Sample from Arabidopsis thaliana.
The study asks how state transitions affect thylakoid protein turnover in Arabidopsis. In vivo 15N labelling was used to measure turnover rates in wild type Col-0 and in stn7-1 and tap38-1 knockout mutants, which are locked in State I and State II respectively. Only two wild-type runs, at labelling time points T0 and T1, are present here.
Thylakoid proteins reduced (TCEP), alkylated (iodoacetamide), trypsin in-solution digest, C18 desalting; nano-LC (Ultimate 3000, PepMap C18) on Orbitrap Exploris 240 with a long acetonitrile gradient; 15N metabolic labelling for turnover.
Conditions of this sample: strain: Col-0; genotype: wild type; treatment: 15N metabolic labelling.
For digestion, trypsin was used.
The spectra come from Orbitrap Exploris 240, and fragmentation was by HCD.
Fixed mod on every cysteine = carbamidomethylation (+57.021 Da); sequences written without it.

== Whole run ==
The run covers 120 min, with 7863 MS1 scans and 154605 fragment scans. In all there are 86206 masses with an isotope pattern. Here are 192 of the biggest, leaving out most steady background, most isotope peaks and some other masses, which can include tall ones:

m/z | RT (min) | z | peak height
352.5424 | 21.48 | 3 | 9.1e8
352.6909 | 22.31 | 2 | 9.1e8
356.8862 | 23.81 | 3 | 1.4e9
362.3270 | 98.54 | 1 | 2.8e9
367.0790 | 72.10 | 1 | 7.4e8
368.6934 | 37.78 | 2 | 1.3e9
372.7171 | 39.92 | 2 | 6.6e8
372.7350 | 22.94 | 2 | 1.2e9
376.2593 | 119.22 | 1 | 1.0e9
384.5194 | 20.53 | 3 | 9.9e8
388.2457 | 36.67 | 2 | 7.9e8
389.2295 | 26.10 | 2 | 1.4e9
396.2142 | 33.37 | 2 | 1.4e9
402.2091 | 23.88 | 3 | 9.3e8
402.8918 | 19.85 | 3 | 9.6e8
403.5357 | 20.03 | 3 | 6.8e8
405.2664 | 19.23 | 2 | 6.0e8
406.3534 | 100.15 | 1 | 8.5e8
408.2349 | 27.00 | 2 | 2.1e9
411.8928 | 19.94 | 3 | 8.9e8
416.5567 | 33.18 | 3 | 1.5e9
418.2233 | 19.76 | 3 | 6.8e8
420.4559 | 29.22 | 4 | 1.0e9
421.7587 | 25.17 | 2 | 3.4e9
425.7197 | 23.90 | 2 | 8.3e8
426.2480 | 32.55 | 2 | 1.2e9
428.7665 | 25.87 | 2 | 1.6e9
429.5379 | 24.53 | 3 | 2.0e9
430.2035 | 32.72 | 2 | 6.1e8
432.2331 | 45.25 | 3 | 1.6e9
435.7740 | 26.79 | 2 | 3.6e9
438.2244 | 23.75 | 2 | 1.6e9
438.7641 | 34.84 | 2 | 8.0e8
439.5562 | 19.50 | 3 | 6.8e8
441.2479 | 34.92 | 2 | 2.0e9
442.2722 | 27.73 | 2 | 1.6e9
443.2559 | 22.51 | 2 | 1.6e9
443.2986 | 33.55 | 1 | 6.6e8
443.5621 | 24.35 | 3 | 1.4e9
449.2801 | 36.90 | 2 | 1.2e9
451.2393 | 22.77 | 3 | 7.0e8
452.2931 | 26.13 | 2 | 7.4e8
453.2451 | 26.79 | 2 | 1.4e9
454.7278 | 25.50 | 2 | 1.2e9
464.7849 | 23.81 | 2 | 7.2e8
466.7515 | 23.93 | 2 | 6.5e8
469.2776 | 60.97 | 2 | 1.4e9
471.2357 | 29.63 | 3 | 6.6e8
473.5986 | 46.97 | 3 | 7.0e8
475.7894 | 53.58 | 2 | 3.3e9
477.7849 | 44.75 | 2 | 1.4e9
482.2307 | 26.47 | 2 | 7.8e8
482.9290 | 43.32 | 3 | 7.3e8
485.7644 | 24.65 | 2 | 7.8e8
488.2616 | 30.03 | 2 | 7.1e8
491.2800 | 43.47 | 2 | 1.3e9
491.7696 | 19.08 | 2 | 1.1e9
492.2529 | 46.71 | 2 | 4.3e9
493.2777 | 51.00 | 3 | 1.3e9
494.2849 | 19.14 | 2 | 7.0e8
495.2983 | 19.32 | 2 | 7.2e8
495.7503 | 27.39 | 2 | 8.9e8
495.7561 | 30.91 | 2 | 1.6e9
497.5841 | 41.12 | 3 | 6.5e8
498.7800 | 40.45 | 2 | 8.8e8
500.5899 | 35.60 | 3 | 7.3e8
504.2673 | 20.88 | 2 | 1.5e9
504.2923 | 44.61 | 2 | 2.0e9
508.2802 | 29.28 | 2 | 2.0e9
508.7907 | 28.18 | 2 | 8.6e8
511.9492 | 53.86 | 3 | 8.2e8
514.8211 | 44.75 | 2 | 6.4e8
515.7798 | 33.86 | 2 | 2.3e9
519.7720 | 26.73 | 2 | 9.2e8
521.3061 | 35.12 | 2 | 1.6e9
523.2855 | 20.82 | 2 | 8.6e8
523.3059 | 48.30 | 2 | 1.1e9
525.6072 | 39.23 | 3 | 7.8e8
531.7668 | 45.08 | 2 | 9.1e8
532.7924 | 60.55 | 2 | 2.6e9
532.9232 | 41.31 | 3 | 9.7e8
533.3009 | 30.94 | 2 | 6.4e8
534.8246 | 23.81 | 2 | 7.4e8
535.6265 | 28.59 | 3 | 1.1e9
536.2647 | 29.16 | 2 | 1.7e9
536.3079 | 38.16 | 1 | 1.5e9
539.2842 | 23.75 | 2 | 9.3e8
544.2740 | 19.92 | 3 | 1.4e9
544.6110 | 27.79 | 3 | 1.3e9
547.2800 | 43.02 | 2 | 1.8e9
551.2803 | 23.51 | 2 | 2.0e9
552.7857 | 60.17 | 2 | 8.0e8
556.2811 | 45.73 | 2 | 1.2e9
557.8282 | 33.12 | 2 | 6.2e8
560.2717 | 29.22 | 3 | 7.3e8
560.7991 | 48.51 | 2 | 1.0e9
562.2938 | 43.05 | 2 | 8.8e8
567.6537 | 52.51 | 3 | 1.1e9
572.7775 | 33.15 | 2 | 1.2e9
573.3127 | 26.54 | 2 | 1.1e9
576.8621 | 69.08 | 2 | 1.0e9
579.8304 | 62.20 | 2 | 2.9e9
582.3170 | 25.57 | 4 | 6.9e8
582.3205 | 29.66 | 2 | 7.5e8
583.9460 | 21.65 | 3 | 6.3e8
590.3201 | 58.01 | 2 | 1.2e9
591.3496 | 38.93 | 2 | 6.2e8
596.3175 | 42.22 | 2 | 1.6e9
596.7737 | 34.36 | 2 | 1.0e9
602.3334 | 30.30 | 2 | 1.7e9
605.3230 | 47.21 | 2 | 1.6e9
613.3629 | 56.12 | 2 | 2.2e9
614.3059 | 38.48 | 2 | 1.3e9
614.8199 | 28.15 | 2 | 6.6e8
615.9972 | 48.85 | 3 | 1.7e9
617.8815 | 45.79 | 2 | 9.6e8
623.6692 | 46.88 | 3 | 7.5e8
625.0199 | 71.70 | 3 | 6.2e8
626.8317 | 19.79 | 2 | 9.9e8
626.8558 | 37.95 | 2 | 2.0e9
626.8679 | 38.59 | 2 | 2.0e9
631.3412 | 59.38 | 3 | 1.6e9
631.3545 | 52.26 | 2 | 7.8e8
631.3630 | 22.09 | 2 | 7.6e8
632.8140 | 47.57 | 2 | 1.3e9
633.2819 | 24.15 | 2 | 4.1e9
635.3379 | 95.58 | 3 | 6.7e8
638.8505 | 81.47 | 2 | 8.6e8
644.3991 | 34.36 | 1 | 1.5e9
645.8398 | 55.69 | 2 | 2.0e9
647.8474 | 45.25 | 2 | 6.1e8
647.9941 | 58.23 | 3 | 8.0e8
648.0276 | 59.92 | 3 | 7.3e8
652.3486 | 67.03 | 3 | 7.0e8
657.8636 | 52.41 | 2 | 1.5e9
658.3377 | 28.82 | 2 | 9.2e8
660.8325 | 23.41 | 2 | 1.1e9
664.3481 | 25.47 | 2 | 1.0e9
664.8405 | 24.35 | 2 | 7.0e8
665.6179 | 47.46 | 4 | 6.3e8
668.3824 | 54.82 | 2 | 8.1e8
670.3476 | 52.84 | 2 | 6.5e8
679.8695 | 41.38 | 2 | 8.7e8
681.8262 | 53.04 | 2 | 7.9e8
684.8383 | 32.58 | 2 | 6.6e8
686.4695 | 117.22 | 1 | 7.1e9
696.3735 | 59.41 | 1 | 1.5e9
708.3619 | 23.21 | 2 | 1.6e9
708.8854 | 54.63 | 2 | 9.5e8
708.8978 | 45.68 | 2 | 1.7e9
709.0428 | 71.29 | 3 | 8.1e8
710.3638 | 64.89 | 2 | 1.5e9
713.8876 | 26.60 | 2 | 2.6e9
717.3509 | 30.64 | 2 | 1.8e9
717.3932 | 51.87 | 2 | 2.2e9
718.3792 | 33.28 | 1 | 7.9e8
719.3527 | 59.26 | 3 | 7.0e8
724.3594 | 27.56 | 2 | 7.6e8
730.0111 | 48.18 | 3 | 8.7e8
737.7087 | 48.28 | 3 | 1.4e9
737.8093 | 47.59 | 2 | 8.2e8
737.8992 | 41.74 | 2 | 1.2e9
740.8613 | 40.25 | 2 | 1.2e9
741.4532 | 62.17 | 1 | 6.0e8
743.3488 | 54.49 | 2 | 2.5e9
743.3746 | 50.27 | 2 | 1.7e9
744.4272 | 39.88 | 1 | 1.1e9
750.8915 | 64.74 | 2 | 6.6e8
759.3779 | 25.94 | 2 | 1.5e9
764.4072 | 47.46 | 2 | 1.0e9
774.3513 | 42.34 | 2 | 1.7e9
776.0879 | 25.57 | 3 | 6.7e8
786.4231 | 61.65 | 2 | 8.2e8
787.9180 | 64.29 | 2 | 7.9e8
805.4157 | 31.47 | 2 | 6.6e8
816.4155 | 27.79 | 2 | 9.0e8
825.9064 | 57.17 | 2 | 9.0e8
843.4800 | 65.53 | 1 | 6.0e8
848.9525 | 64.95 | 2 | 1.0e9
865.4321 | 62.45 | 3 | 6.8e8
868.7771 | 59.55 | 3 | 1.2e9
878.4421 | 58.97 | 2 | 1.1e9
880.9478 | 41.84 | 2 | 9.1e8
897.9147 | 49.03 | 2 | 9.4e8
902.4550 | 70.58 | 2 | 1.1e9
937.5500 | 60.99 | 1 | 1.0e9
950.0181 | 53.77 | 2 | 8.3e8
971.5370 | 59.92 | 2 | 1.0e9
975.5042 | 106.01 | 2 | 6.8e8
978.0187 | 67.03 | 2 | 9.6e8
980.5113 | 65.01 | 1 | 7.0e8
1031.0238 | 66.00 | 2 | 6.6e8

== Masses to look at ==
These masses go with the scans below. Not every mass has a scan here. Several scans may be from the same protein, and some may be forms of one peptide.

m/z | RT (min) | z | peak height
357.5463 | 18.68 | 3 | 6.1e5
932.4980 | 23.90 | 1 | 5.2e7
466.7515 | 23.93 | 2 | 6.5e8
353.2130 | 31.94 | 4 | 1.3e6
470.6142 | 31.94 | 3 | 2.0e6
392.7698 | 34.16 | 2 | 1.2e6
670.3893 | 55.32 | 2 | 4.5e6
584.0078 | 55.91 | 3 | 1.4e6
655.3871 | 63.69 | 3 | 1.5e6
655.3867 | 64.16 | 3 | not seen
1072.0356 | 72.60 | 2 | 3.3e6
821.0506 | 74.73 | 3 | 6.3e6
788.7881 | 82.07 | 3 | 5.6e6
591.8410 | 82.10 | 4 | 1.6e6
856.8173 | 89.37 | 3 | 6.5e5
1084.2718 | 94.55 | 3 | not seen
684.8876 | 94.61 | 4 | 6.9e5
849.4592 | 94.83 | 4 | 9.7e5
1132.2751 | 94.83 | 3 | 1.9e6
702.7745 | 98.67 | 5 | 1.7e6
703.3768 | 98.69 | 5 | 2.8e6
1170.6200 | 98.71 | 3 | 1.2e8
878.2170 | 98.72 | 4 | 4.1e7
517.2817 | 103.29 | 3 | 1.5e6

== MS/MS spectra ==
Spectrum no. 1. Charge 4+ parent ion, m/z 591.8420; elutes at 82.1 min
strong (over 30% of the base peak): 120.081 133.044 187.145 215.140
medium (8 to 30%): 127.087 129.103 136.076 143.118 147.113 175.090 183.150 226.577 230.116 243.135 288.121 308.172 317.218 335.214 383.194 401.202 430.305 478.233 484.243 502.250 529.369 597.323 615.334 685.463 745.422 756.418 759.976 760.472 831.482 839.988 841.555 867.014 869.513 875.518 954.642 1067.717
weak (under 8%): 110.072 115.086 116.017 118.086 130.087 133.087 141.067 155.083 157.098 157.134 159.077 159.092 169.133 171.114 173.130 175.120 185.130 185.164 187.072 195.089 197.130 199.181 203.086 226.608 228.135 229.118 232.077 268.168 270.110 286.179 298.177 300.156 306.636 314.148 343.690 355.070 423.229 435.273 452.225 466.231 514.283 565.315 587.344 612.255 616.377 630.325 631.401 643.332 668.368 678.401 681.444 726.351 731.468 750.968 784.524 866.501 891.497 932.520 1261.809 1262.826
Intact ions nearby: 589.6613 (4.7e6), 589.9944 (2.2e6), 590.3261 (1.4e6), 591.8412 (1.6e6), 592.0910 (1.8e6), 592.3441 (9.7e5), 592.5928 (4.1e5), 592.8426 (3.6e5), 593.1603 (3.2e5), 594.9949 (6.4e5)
Likeliest peptide: TLADTLACGTVGHIIGVGVVLGLK
Confidence: 0.99
Source protein: Photosystem I reaction center subunit psaK, chloroplastic (PSAK, Q9SUI5)
Annotated peaks:
147.113  y1
317.218  y3
430.305  y4
529.369  y5
685.463  y7
784.524  y8
841.555  y9
954.642  y10
1067.717  y11
1261.809  y13
631.401  y13²⁺
731.468  y15²⁺
759.976  y16²⁺
839.988  y17²⁺
875.518  y18²⁺
215.140  b2
286.179  b3
401.202  b4
502.250  b5
615.334  b6
129.103  y1-H2O
130.087  y1-NH3
750.968  y16-H2O²⁺
831.482  y17-NH3²⁺
866.501  y18-H2O²⁺
197.130  b2-H2O
268.168  b3-H2O
383.194  b4-H2O
484.243  b5-H2O
597.323  b6-H2O
668.368  b7-H2O
187.145  a2
587.344  prec-H2O⁴⁺
141.067  internal GT-H2O
143.118  internal IG-CO
157.098  internal VG
157.134  internal LA-CO
159.077  internal GT
171.114  internal IG
185.130  internal LA
187.072  internal AD
195.089  internal GH
232.077  internal AC
270.110  internal ADT-H2O
288.121  internal ADT
300.156  internal LAD
308.172  internal GHI
110.072  immonium H
133.044  immonium C(cam)
760.472  y16²⁺ M+1

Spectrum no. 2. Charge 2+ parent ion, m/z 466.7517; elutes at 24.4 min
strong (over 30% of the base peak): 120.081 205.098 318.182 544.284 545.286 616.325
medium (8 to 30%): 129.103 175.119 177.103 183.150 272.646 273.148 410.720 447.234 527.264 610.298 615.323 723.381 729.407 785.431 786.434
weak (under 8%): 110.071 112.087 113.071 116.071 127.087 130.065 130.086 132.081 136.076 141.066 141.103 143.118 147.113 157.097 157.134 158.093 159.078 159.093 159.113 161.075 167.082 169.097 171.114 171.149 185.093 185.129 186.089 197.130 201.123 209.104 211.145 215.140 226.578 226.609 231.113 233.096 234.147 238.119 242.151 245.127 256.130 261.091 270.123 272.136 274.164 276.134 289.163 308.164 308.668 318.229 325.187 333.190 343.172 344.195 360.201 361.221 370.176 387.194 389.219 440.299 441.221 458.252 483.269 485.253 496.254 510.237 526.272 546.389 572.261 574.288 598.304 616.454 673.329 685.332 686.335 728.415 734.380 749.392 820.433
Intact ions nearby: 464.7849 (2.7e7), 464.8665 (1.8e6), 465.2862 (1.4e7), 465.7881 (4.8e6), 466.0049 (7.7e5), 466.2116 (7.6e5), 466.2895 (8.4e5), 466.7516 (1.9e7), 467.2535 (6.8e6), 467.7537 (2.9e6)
Likeliest peptide: FGLAPSANR
Confidence: 0.99
Source protein: Photosystem I reaction center subunit psaK, chloroplastic (PSAK, Q9SUI5)
Annotated peaks:
175.119  y1
289.163  y2
360.201  y3
447.234  y4
544.284  y5
272.646  y5²⁺
615.323  y6
308.164  y6²⁺
785.431  y8
205.098  b2
318.182  b3
389.219  b4
158.093  y1-NH3
272.136  y2-NH3
343.172  y3-NH3
526.272  y5-H2O
527.264  y5-NH3
177.103  a2
141.066  internal SA-H2O
141.103  internal AP-CO
143.118  internal GL-CO
157.097  internal PS-CO
157.134  internal LA-CO
159.078  internal SA
167.082  internal PS-H2O
169.097  internal AP
171.114  internal GL
185.093  internal PS
185.129  internal LA
186.089  internal AN
238.119  internal APS-H2O
242.151  internal GLA
256.130  internal APS
370.176  internal PSAN
112.087  immonium R-NH3
120.081  immonium F

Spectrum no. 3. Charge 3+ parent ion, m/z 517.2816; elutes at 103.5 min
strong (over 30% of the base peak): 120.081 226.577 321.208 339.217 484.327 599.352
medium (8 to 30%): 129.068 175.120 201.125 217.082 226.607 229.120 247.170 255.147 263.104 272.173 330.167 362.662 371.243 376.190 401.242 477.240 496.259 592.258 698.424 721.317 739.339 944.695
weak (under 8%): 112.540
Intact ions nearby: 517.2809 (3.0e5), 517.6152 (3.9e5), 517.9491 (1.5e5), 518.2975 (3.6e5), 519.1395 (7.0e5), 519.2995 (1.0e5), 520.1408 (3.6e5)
Likeliest peptide: TDIFDFLVDIVPR
Confidence: 0.99
Source protein: Nuclear transcription factor Y subunit C-9 (NFYC9, Q8L4B2) (or a close relative)
Annotated peaks:
175.120  y1
272.173  y2
371.243  y3
484.327  y4
599.352  y5
698.424  y6
217.082  b2
330.167  b3
477.240  b4
592.258  b5
739.339  b6
255.147  y2-NH3
721.317  b6-H2O
201.125  internal DI-CO
229.120  internal DI
263.104  internal FD
376.190  internal DIF
120.081  immonium F

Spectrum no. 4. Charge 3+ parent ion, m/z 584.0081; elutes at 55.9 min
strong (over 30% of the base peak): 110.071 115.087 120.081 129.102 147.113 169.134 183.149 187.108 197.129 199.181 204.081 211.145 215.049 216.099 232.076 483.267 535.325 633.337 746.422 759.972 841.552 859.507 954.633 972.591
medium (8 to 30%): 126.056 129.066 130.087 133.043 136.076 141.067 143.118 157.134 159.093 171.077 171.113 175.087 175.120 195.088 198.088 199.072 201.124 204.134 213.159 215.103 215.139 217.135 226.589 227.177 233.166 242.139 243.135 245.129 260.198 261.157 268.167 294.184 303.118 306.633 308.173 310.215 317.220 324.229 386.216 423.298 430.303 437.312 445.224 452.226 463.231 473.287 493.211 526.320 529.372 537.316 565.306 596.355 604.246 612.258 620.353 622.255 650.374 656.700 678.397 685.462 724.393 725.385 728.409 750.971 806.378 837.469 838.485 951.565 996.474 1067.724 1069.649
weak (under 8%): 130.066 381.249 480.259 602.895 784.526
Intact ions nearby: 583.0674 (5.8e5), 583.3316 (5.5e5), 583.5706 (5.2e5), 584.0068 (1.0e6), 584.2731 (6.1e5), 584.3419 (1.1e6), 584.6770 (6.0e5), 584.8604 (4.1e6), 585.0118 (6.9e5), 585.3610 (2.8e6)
Relative to scan 1, this peptide measures about 614.34 Da lighter. Recurring here: scan 1's y4, y5, y7, y8, y9, y10, y11 and y16²⁺.
Likeliest peptide: ACGTVGHIIGVGVVLGLK
Confidence: 0.99
Source protein: Photosystem I reaction center subunit psaK, chloroplastic (PSAK, Q9SUI5)
Annotated peaks:
147.113  y1
260.198  y2
317.220  y3
430.303  y4
529.372  y5
685.462  y7
784.526  y8
841.552  y9
954.633  y10
1067.724  y11
602.895  y12²⁺
759.972  y16²⁺
232.076  b2
129.102  y1-H2O
130.087  y1-NH3
750.971  y16-H2O²⁺
204.081  a2
308.173  internal GHI
110.071  immonium H
133.043  immonium C(cam)

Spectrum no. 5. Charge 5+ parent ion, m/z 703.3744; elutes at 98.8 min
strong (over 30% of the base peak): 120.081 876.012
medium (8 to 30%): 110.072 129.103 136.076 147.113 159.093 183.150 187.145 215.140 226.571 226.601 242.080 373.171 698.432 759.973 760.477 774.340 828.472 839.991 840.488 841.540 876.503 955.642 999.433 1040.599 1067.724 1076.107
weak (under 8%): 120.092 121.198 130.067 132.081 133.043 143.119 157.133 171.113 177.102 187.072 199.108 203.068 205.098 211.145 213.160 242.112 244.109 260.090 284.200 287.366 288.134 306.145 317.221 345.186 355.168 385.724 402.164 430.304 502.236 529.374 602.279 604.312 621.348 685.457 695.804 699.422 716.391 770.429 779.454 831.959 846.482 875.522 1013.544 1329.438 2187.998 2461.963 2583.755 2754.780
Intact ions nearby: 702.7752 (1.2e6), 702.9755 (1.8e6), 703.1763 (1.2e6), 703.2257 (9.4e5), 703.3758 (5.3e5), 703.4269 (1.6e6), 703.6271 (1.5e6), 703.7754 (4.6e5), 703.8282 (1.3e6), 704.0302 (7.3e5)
Likeliest peptide: DSGLQTGDPAGFTLADTLACGTVGHIIGVGVVLGLK with an M+3 precursor
Confidence: 0.90
Source protein: Photosystem I reaction center subunit psaK, chloroplastic (PSAK, Q9SUI5)
Annotated peaks:
147.113  y1
317.221  y3
430.304  y4
529.374  y5
685.457  y7
841.540  y9
1067.724  y11
759.973  y16²⁺
839.991  y17²⁺
875.522  y18²⁺
203.068  b2
260.090  b3
373.171  b4
602.279  b6
774.340  b8
999.433  b11
129.103  y1-H2O
242.080  b3-H2O
355.168  b4-H2O
284.200  internal IIG
288.134  internal GFT-H2O
306.145  internal GFT
402.164  internal QTGD
110.072  immonium H
120.081  immonium F
133.043  immonium C(cam)
760.477  y16²⁺ M+1
840.488  y17²⁺ M+1

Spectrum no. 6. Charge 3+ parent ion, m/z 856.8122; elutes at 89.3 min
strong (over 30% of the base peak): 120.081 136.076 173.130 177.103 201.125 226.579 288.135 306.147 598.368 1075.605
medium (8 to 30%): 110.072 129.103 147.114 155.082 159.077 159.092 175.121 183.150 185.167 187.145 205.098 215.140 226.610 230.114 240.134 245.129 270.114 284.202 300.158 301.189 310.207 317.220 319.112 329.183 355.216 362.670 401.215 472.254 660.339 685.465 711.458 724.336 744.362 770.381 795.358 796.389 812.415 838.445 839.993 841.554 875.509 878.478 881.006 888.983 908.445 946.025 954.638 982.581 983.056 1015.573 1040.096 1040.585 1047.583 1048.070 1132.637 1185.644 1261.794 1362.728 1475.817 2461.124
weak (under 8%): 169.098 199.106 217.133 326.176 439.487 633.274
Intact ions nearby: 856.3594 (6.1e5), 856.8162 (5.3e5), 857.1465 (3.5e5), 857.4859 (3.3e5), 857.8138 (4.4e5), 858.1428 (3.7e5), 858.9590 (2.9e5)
Relative to scan 1, this peptide measures about 204.08 Da heavier. Recurring here: that scan's y1, y3, y7, y9, y10, y13, y17²⁺ and y18²⁺.
Likeliest peptide: GFTLADTLACGTVGHIIGVGVVLGLK
Confidence: 0.99
Source protein: Photosystem I reaction center subunit psaK, chloroplastic (PSAK, Q9SUI5)
Annotated peaks:
147.114  y1
317.220  y3
685.465  y7
841.554  y9
954.638  y10
1261.794  y13
839.993  y17²⁺
875.509  y18²⁺
982.581  y20²⁺
1040.096  y21²⁺
1075.605  y22²⁺
205.098  b2
306.147  b3
129.103  y1-H2O
288.135  b3-H2O
401.215  b4-H2O
472.254  b5-H2O
177.103  a2
300.158  internal LAD
319.112  internal CGT
110.072  immonium H
120.081  immonium F

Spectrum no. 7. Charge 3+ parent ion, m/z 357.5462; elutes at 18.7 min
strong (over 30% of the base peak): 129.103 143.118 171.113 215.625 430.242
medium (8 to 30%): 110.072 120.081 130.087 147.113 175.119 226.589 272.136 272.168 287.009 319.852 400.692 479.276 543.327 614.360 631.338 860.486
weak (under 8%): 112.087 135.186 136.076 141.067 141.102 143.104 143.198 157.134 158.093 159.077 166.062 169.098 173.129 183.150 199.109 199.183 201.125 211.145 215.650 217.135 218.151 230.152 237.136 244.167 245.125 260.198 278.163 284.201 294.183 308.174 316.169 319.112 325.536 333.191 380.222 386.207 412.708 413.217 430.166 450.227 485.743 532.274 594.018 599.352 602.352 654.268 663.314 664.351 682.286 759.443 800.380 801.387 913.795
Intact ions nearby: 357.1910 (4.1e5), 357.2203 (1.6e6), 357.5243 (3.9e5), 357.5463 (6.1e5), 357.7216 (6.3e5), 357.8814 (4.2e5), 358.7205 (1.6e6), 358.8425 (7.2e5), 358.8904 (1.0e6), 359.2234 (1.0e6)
Likeliest peptide: IPTKVEVER
Confidence: 0.90
Source protein: Translation initiation factor eIF2B subunit alpha (At1g72340, A0A1P8AVS2)
Annotated peaks:
175.119  y1
532.274  y4
631.338  y5
759.443  y6
380.222  y6²⁺
860.486  y7
479.276  y8²⁺
319.852  y8³⁺
211.145  b2
158.093  y1-NH3
386.207  y3-NH3
294.183  b3-H2O
183.150  a2
284.201  a3
112.087  immonium R-NH3

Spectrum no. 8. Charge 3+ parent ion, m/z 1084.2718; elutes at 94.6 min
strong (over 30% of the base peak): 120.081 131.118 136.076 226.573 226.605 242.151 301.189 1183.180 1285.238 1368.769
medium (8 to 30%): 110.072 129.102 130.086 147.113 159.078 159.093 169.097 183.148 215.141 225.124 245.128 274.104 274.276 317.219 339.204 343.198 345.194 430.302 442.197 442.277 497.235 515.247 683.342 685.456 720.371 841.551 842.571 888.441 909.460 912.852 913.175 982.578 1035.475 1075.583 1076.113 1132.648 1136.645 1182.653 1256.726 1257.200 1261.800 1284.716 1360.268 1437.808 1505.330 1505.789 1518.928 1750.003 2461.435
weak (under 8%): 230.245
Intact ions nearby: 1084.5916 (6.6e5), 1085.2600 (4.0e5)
Relative to scan 6, the neutral mass is about 682.38 Da heavier. The peaks in common include scan 6's y1, y3, y7, y9, y13 and y20²⁺.
Likeliest peptide: LQTGDPAGFTLADTLACGTVGHIIGVGVVLGLK
Confidence: 0.90
Source protein: Photosystem I reaction center subunit psaK, chloroplastic (PSAK, Q9SUI5)
Annotated peaks:
147.113  y1
317.219  y3
430.302  y4
685.456  y7
841.551  y9
1261.800  y13
1518.928  y16
1750.003  y18
982.578  y20²⁺
1182.653  y24²⁺
1284.716  y26²⁺
1368.769  y28²⁺
1505.330  y31²⁺
242.151  b2
343.198  b3
515.247  b5
683.342  b7
129.102  y1-H2O
130.086  y1-NH3
1360.268  y28-NH3²⁺
225.124  b2-NH3
497.235  b5-H2O
159.078  internal TG
169.097  internal PA
215.141  internal TL
274.104  internal TGD
110.072  immonium H
120.081  immonium F

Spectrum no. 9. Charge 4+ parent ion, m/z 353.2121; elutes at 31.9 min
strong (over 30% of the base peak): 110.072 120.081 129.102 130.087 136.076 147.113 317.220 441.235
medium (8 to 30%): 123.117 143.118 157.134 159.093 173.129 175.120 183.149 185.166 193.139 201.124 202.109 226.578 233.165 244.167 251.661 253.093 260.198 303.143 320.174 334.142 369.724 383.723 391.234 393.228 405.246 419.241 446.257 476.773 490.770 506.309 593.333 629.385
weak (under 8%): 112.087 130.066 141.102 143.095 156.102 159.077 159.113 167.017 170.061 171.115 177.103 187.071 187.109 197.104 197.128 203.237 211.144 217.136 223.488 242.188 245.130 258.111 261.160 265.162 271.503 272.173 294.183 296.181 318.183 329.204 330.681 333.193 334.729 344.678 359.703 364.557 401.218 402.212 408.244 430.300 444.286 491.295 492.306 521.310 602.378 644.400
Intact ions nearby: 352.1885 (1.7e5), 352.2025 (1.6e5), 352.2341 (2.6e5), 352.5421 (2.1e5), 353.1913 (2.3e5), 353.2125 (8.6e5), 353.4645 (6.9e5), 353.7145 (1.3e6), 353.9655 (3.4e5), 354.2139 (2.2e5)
Likeliest peptide: YRPLVHDVLGLK
Confidence: 0.99
Source protein: SEC1 family transport protein SLY1 (SLY1, Q9SL48)
Annotated peaks:
147.113  y1
260.198  y2
317.220  y3
159.113  y3²⁺
430.300  y4
644.400  y6
391.234  y7²⁺
261.160  y7³⁺
294.183  y8³⁺
320.174  b2
629.385  b5
383.723  b6²⁺
441.235  b7²⁺
490.770  b8²⁺
129.102  y1-H2O
130.087  y1-NH3
242.188  y2-H2O
303.143  b2-NH3
143.118  internal LG-CO
171.115  internal LG
183.149  internal PL-CO
211.144  internal PL
253.093  internal HD
110.072  immonium H
112.087  immonium R-NH3
136.076  immonium Y

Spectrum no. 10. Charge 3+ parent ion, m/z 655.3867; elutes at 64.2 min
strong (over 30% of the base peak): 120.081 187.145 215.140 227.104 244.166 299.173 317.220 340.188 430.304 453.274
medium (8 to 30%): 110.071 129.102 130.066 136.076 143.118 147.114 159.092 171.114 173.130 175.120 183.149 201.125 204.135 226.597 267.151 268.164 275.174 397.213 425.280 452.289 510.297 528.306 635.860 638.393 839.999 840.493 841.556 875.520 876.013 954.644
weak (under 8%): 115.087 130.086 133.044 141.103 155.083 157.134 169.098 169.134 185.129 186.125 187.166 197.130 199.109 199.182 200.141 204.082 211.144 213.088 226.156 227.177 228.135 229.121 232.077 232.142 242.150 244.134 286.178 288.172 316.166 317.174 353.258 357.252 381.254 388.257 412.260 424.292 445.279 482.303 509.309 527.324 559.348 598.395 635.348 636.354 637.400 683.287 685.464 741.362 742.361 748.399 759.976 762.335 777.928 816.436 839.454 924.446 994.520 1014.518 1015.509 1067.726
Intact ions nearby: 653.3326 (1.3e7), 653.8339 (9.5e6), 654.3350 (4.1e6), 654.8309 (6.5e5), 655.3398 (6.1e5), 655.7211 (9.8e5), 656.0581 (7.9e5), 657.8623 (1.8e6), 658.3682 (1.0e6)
Compared with scan 4, this peptide measures about 214.14 Da heavier. Recurring here: that scan's y1, y3, y4, y7, y9, y10, y11 and y16²⁺.
Likeliest peptide: TLACGTVGHIIGVGVVLGLK
Confidence: 0.98
Source protein: Photosystem I reaction center subunit psaK, chloroplastic (PSAK, Q9SUI5)
Annotated peaks:
147.114  y1
317.220  y3
430.304  y4
685.464  y7
841.556  y9
954.644  y10
1067.726  y11
759.976  y16²⁺
839.999  y17²⁺
215.140  b2
286.178  b3
129.102  y1-H2O
130.086  y1-NH3
197.130  b2-H2O
268.164  b3-H2O
742.361  b8-H2O
187.145  a2
110.071  immonium H
133.044  immonium C(cam)

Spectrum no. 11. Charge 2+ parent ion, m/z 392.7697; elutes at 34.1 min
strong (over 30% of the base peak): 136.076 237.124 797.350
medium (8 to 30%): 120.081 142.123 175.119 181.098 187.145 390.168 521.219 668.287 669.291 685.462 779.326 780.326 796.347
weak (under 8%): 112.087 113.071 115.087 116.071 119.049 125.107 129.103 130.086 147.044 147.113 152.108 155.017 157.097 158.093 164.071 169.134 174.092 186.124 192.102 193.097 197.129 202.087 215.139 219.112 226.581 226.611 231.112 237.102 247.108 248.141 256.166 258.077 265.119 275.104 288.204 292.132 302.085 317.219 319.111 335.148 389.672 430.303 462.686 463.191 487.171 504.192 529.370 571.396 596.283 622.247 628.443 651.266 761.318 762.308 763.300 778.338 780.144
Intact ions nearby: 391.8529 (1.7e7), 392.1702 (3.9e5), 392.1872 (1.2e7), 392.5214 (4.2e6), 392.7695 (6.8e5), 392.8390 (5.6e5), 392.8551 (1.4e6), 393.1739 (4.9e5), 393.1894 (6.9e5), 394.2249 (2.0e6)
Compared with scan 4, the neutral mass is about 965.48 Da lighter. The peaks in common include that scan's y1, y3, y4, y5 and y7.
Likeliest peptide: VGVVLGLK
Confidence: 0.85
Source protein: Photosystem I reaction center subunit psaK, chloroplastic (PSAK, Q9SUI5)
Annotated peaks:
147.113  y1
317.219  y3
430.303  y4
529.370  y5
628.443  y6
685.462  y7
157.097  b2
256.166  b3
130.086  y1-NH3
129.103  a2

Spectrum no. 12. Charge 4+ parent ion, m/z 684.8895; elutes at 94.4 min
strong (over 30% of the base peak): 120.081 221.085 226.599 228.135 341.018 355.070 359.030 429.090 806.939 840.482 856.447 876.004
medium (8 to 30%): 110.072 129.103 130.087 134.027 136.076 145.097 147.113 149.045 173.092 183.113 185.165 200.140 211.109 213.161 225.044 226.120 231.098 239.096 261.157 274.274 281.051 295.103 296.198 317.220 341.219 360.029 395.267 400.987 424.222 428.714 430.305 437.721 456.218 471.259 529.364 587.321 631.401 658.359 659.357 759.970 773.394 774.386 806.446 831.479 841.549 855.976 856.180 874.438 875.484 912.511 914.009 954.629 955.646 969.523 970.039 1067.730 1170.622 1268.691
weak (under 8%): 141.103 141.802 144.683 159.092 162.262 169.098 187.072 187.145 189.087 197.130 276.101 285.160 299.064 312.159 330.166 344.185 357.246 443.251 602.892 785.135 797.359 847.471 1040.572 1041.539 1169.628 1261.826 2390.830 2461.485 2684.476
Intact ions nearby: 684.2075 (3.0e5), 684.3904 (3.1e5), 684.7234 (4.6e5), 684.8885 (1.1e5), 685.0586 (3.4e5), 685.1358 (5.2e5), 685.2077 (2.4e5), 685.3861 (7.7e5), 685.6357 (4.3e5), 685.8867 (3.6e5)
Compared with scan 6, the neutral mass is about 168.11 Da heavier. Recurring here: scan 6's y1, y3, y9 and y10.
Likeliest peptide: PAGFTLADTLACGTVGHIIGVGVVLGLK
Confidence: 0.99
Source protein: Photosystem I reaction center subunit psaK, chloroplastic (PSAK, Q9SUI5)
Annotated peaks:
147.113  y1
317.220  y3
430.305  y4
529.364  y5
841.549  y9
954.629  y10
1067.730  y11
602.892  y12²⁺
631.401  y13²⁺
759.970  y16²⁺
169.098  b2
226.120  b3
587.321  b6
658.359  b7
773.394  b8
874.438  b9
129.103  y1-H2O
130.087  y1-NH3
831.479  y17-NH3²⁺
456.218  b5-H2O
141.103  a2
110.072  immonium H
120.081  immonium F

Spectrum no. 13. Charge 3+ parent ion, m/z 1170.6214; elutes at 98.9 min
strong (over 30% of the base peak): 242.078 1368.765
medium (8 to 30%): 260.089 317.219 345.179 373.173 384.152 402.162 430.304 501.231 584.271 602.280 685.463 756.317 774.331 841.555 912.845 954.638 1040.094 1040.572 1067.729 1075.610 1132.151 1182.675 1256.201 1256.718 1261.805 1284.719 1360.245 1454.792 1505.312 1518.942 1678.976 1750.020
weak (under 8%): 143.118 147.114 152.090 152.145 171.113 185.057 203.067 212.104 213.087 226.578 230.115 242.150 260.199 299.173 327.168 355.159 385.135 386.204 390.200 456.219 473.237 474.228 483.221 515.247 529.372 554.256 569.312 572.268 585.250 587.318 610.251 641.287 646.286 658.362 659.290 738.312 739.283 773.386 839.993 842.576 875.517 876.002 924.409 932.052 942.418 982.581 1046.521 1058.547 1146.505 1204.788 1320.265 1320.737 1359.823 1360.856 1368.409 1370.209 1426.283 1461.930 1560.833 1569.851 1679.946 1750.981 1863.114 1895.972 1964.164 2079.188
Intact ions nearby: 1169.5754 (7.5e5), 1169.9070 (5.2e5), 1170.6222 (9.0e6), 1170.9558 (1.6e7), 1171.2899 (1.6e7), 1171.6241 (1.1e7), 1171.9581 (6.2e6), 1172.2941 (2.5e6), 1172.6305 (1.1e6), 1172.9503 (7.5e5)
Relative to scan 8, this peptide measures about 259.05 Da heavier. The peaks in common include scan 8's y13, y16, y18, y20²⁺, y24²⁺, y26²⁺, y28²⁺ and y31²⁺.
Likeliest peptide: DSGLQTGDPAGFTLADTLACGTVGHIIGVGVVLGLK
Confidence: 0.99
Source protein: Photosystem I reaction center subunit psaK, chloroplastic (PSAK, Q9SUI5)
Annotated peaks:
147.114  y1
260.199  y2
317.219  y3
430.304  y4
529.372  y5
685.463  y7
841.555  y9
954.638  y10
1067.729  y11
1204.788  y12
1261.805  y13
1461.930  y15
1518.942  y16
1678.976  y17
839.993  y17²⁺
1750.020  y18
875.517  y18²⁺
1863.114  y19
932.052  y19²⁺
1964.164  y20
982.581  y20²⁺
2079.188  y21
1040.094  y21²⁺
1075.610  y22²⁺
1132.151  y23²⁺
1182.675  y24²⁺
1256.201  y25²⁺
1284.719  y26²⁺
1368.765  y28²⁺
1426.283  y29²⁺
1454.792  y30²⁺
1505.312  y31²⁺
203.067  b2
260.089  b3
373.173  b4
501.231  b5
602.280  b6
774.331  b8
942.418  b10
1146.505  b12
1360.245  y28-NH3²⁺
1560.833  y32-NH3²⁺
185.057  b2-H2O
242.078  b3-H2O
355.159  b4-H2O
483.221  b5-H2O
584.271  b6-H2O
585.250  b6-NH3
641.287  b7-H2O
756.317  b8-H2O
924.409  b10-H2O
345.179  a4
473.237  a5
143.118  internal GL-CO
171.113  internal GL
212.104  internal QT-H2O
213.087  internal DP
230.115  internal QT
242.150  internal LQ
299.173  internal GLQ
386.204  internal SGLQ
402.162  internal QTGD
587.318  internal PAGFTL

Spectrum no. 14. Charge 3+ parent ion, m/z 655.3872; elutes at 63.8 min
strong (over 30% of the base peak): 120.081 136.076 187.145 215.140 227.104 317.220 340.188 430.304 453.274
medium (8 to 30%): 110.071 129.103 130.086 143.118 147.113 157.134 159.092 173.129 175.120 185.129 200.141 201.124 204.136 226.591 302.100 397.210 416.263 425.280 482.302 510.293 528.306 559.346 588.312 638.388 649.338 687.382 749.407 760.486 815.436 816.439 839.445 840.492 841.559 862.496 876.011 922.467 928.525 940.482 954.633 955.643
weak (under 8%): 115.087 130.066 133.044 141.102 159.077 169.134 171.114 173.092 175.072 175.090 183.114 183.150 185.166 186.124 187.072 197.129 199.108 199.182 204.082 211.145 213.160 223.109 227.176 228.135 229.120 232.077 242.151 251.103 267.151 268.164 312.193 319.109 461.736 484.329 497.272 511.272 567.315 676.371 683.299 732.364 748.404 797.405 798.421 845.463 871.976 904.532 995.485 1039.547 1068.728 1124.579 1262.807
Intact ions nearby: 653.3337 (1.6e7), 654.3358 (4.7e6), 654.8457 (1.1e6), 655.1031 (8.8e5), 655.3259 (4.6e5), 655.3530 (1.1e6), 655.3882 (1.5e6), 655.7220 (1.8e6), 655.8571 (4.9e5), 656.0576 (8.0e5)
Same precursor as scan 10 and at about the same time. Recurring here: scan 10's b2, y1, y3, y4, y9 and y10.
Likeliest peptide: TLACGTVGHIIGVGVVLGLK
Confidence: 0.65
Source protein: Photosystem I reaction center subunit psaK, chloroplastic (PSAK, Q9SUI5), if the peptide is right
Annotated peaks:
147.113  y1
317.220  y3
430.304  y4
841.559  y9
954.633  y10
215.140  b2
129.103  y1-H2O
130.086  y1-NH3
197.129  b2-H2O
268.164  b3-H2O
187.145  a2
319.109  internal CGT
110.071  immonium H
133.044  immonium C(cam)

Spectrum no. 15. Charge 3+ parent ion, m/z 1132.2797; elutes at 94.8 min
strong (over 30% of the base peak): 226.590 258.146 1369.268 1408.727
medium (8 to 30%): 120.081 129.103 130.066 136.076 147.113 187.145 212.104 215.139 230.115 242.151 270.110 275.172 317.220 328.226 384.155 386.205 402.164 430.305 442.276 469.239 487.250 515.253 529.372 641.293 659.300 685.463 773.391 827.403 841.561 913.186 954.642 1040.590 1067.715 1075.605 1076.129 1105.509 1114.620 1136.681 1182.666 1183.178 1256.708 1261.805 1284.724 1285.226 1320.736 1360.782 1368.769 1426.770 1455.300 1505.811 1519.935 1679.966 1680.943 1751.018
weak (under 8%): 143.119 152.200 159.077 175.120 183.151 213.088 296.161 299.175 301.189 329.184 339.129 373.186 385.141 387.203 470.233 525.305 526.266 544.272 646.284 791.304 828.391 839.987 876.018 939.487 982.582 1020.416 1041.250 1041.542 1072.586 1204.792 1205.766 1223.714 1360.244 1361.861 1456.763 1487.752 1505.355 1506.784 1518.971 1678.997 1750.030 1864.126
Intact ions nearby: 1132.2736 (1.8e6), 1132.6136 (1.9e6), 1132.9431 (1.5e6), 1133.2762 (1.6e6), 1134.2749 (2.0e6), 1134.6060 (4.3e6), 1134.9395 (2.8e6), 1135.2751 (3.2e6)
Against scan 13, this peptide measures about 115.03 Da lighter. Shared peaks include scan 13's y17, y17²⁺, y18, y20²⁺, y22²⁺, y24²⁺, y26²⁺ and y28²⁺. Moved by the same mass: that scan's b4 to 258.146 (b3 here), b5 to 386.205 (b4 here), b6 to 487.250 (b5 here), b8 to 659.300 (b7 here), b10 to 827.403 (b9 here).
Likeliest peptide: SGLQTGDPAGFTLADTLACGTVGHIIGVGVVLGLK
Confidence: 0.99
Source protein: Photosystem I reaction center subunit psaK, chloroplastic (PSAK, Q9SUI5)
Annotated peaks:
147.113  y1
317.220  y3
430.305  y4
529.372  y5
685.463  y7
841.561  y9
954.642  y10
1067.715  y11
1204.792  y12
1261.805  y13
1678.997  y17
839.987  y17²⁺
1750.030  y18
982.582  y20²⁺
1075.605  y22²⁺
1182.666  y24²⁺
1284.724  y26²⁺
1368.769  y28²⁺
258.146  b3
386.205  b4
487.250  b5
544.272  b6
659.300  b7
827.403  b9
129.103  y1-H2O
1360.244  y28-NH3²⁺
469.239  b5-H2O
470.233  b5-NH3
526.266  b6-H2O
641.293  b7-H2O
270.110  internal GDP
299.175  internal GLQ
373.186  internal PAGF
402.164  internal QTGD
120.081  immonium F
1285.226  y26²⁺ M+1
1751.018  y18 M+1

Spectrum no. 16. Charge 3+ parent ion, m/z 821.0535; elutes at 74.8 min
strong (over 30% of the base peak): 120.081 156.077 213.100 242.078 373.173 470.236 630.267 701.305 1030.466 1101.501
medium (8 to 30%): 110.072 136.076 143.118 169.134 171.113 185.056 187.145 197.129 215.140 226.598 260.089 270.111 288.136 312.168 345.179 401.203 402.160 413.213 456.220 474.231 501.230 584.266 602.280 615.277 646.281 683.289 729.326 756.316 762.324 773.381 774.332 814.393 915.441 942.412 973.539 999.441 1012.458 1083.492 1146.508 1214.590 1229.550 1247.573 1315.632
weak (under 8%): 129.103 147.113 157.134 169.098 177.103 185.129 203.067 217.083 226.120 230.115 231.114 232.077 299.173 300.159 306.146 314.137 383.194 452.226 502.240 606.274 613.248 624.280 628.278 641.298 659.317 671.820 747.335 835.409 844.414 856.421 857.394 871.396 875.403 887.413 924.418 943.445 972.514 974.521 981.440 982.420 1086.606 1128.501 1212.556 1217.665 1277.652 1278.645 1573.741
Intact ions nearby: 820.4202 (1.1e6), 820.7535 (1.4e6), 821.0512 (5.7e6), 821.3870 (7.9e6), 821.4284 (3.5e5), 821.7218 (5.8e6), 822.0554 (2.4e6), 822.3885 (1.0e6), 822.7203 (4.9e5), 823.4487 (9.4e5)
Against scan 13, this peptide measures about 1048.70 Da lighter. The peaks in common include scan 13's b2, b3, b4, b5, b6, b8, b10 and b12. Moved by the same mass: that scan's y13 to 213.100 (y2 here), y16 to 470.236 (y5 here), y17 to 630.267 (y6 here), y18 to 701.305 (y7 here), y19 to 814.393 (y8 here).
Likeliest peptide: DSGLQTGDPAGFTLADTLACGTVGH
Confidence: 0.99
Source protein: Photosystem I reaction center subunit psaK, chloroplastic (PSAK, Q9SUI5)
Annotated peaks:
156.077  y1
213.100  y2
312.168  y3
413.213  y4
470.236  y5
630.267  y6
701.305  y7
814.393  y8
915.441  y9
1030.466  y10
1101.501  y11
1214.590  y12
1315.632  y13
844.414  y17²⁺
203.067  b2
260.089  b3
373.173  b4
501.230  b5
602.280  b6
774.332  b8
942.412  b10
999.441  b11
1146.508  b12
1247.573  b13
452.226  y5-H2O
683.289  y7-H2O
1012.458  y10-H2O
1083.492  y11-H2O
835.409  y17-H2O²⁺
185.056  b2-H2O
242.078  b3-H2O
584.266  b6-H2O
641.298  b7-H2O
756.316  b8-H2O
924.418  b10-H2O
981.440  b11-H2O
982.420  b11-NH3
1128.501  b12-H2O
1229.550  b13-H2O
345.179  a4
143.118  internal GL-CO
157.134  internal LA-CO
169.098  internal PA
171.113  internal GL
185.129  internal LA
187.145  internal TL-CO
197.129  internal TL-H2O
215.140  internal TL
217.083  internal DT
226.120  internal PAG
230.115  internal QT
232.077  internal AC
270.111  internal GDP
288.136  internal GFT-H2O
299.173  internal GLQ
300.159  internal LAD
306.146  internal GFT
401.203  internal TLAD
402.160  internal QTGD
110.072  immonium H
120.081  immonium F

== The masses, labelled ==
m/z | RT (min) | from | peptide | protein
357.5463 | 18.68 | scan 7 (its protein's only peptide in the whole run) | IPTKVEVER | Translation initiation factor eIF2B subunit alpha (A0A1P8AVS2) (rests on one peptide)
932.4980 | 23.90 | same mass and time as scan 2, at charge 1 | FGLAPSANR | PSAK
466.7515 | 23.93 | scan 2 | FGLAPSANR | PSAK
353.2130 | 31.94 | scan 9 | YRPLVHDVLGLK | SLY1
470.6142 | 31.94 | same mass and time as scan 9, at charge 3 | YRPLVHDVLGLK | SLY1
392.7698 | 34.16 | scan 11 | VGVVLGLK | PSAK
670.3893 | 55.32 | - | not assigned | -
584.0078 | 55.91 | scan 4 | ACGTVGHIIGVGVVLGLK | PSAK
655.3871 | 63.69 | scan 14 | TLACGTVGHIIGVGVVLGLK (uncertain) | PSAK, if the peptide is right
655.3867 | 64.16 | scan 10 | TLACGTVGHIIGVGVVLGLK | PSAK
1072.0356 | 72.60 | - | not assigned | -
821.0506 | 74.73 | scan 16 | DSGLQTGDPAGFTLADTLACGTVGH | PSAK
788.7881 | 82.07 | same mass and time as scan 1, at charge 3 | TLADTLACGTVGHIIGVGVVLGLK | PSAK
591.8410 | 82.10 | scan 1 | TLADTLACGTVGHIIGVGVVLGLK | PSAK
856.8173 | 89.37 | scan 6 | GFTLADTLACGTVGHIIGVGVVLGLK | PSAK
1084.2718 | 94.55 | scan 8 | LQTGDPAGFTLADTLACGTVGHIIGVGVVLGLK | PSAK
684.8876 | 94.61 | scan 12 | PAGFTLADTLACGTVGHIIGVGVVLGLK | PSAK
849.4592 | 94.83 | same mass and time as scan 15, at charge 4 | SGLQTGDPAGFTLADTLACGTVGHIIGVGVVLGLK | PSAK
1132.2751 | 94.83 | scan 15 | SGLQTGDPAGFTLADTLACGTVGHIIGVGVVLGLK | PSAK
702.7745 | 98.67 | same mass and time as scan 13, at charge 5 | DSGLQTGDPAGFTLADTLACGTVGHIIGVGVVLGLK | PSAK
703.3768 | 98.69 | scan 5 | DSGLQTGDPAGFTLADTLACGTVGHIIGVGVVLGLK with an M+3 precursor | PSAK
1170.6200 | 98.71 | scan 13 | DSGLQTGDPAGFTLADTLACGTVGHIIGVGVVLGLK | PSAK
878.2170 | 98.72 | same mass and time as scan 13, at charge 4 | DSGLQTGDPAGFTLADTLACGTVGHIIGVGVVLGLK | PSAK
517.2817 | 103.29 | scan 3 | TDIFDFLVDIVPR | NFYC9 (or a close relative)

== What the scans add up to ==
- Scans 1, 2, 4, 5, 6, 8, 10, 11, 12, 13, 15 and 16: 11 peptides of Photosystem I reaction center subunit psaK, chloroplastic (PSAK, Q9SUI5). These scans cover residues 70-78 and 90-125 of its 130 residues. Scan 14 may belong here too.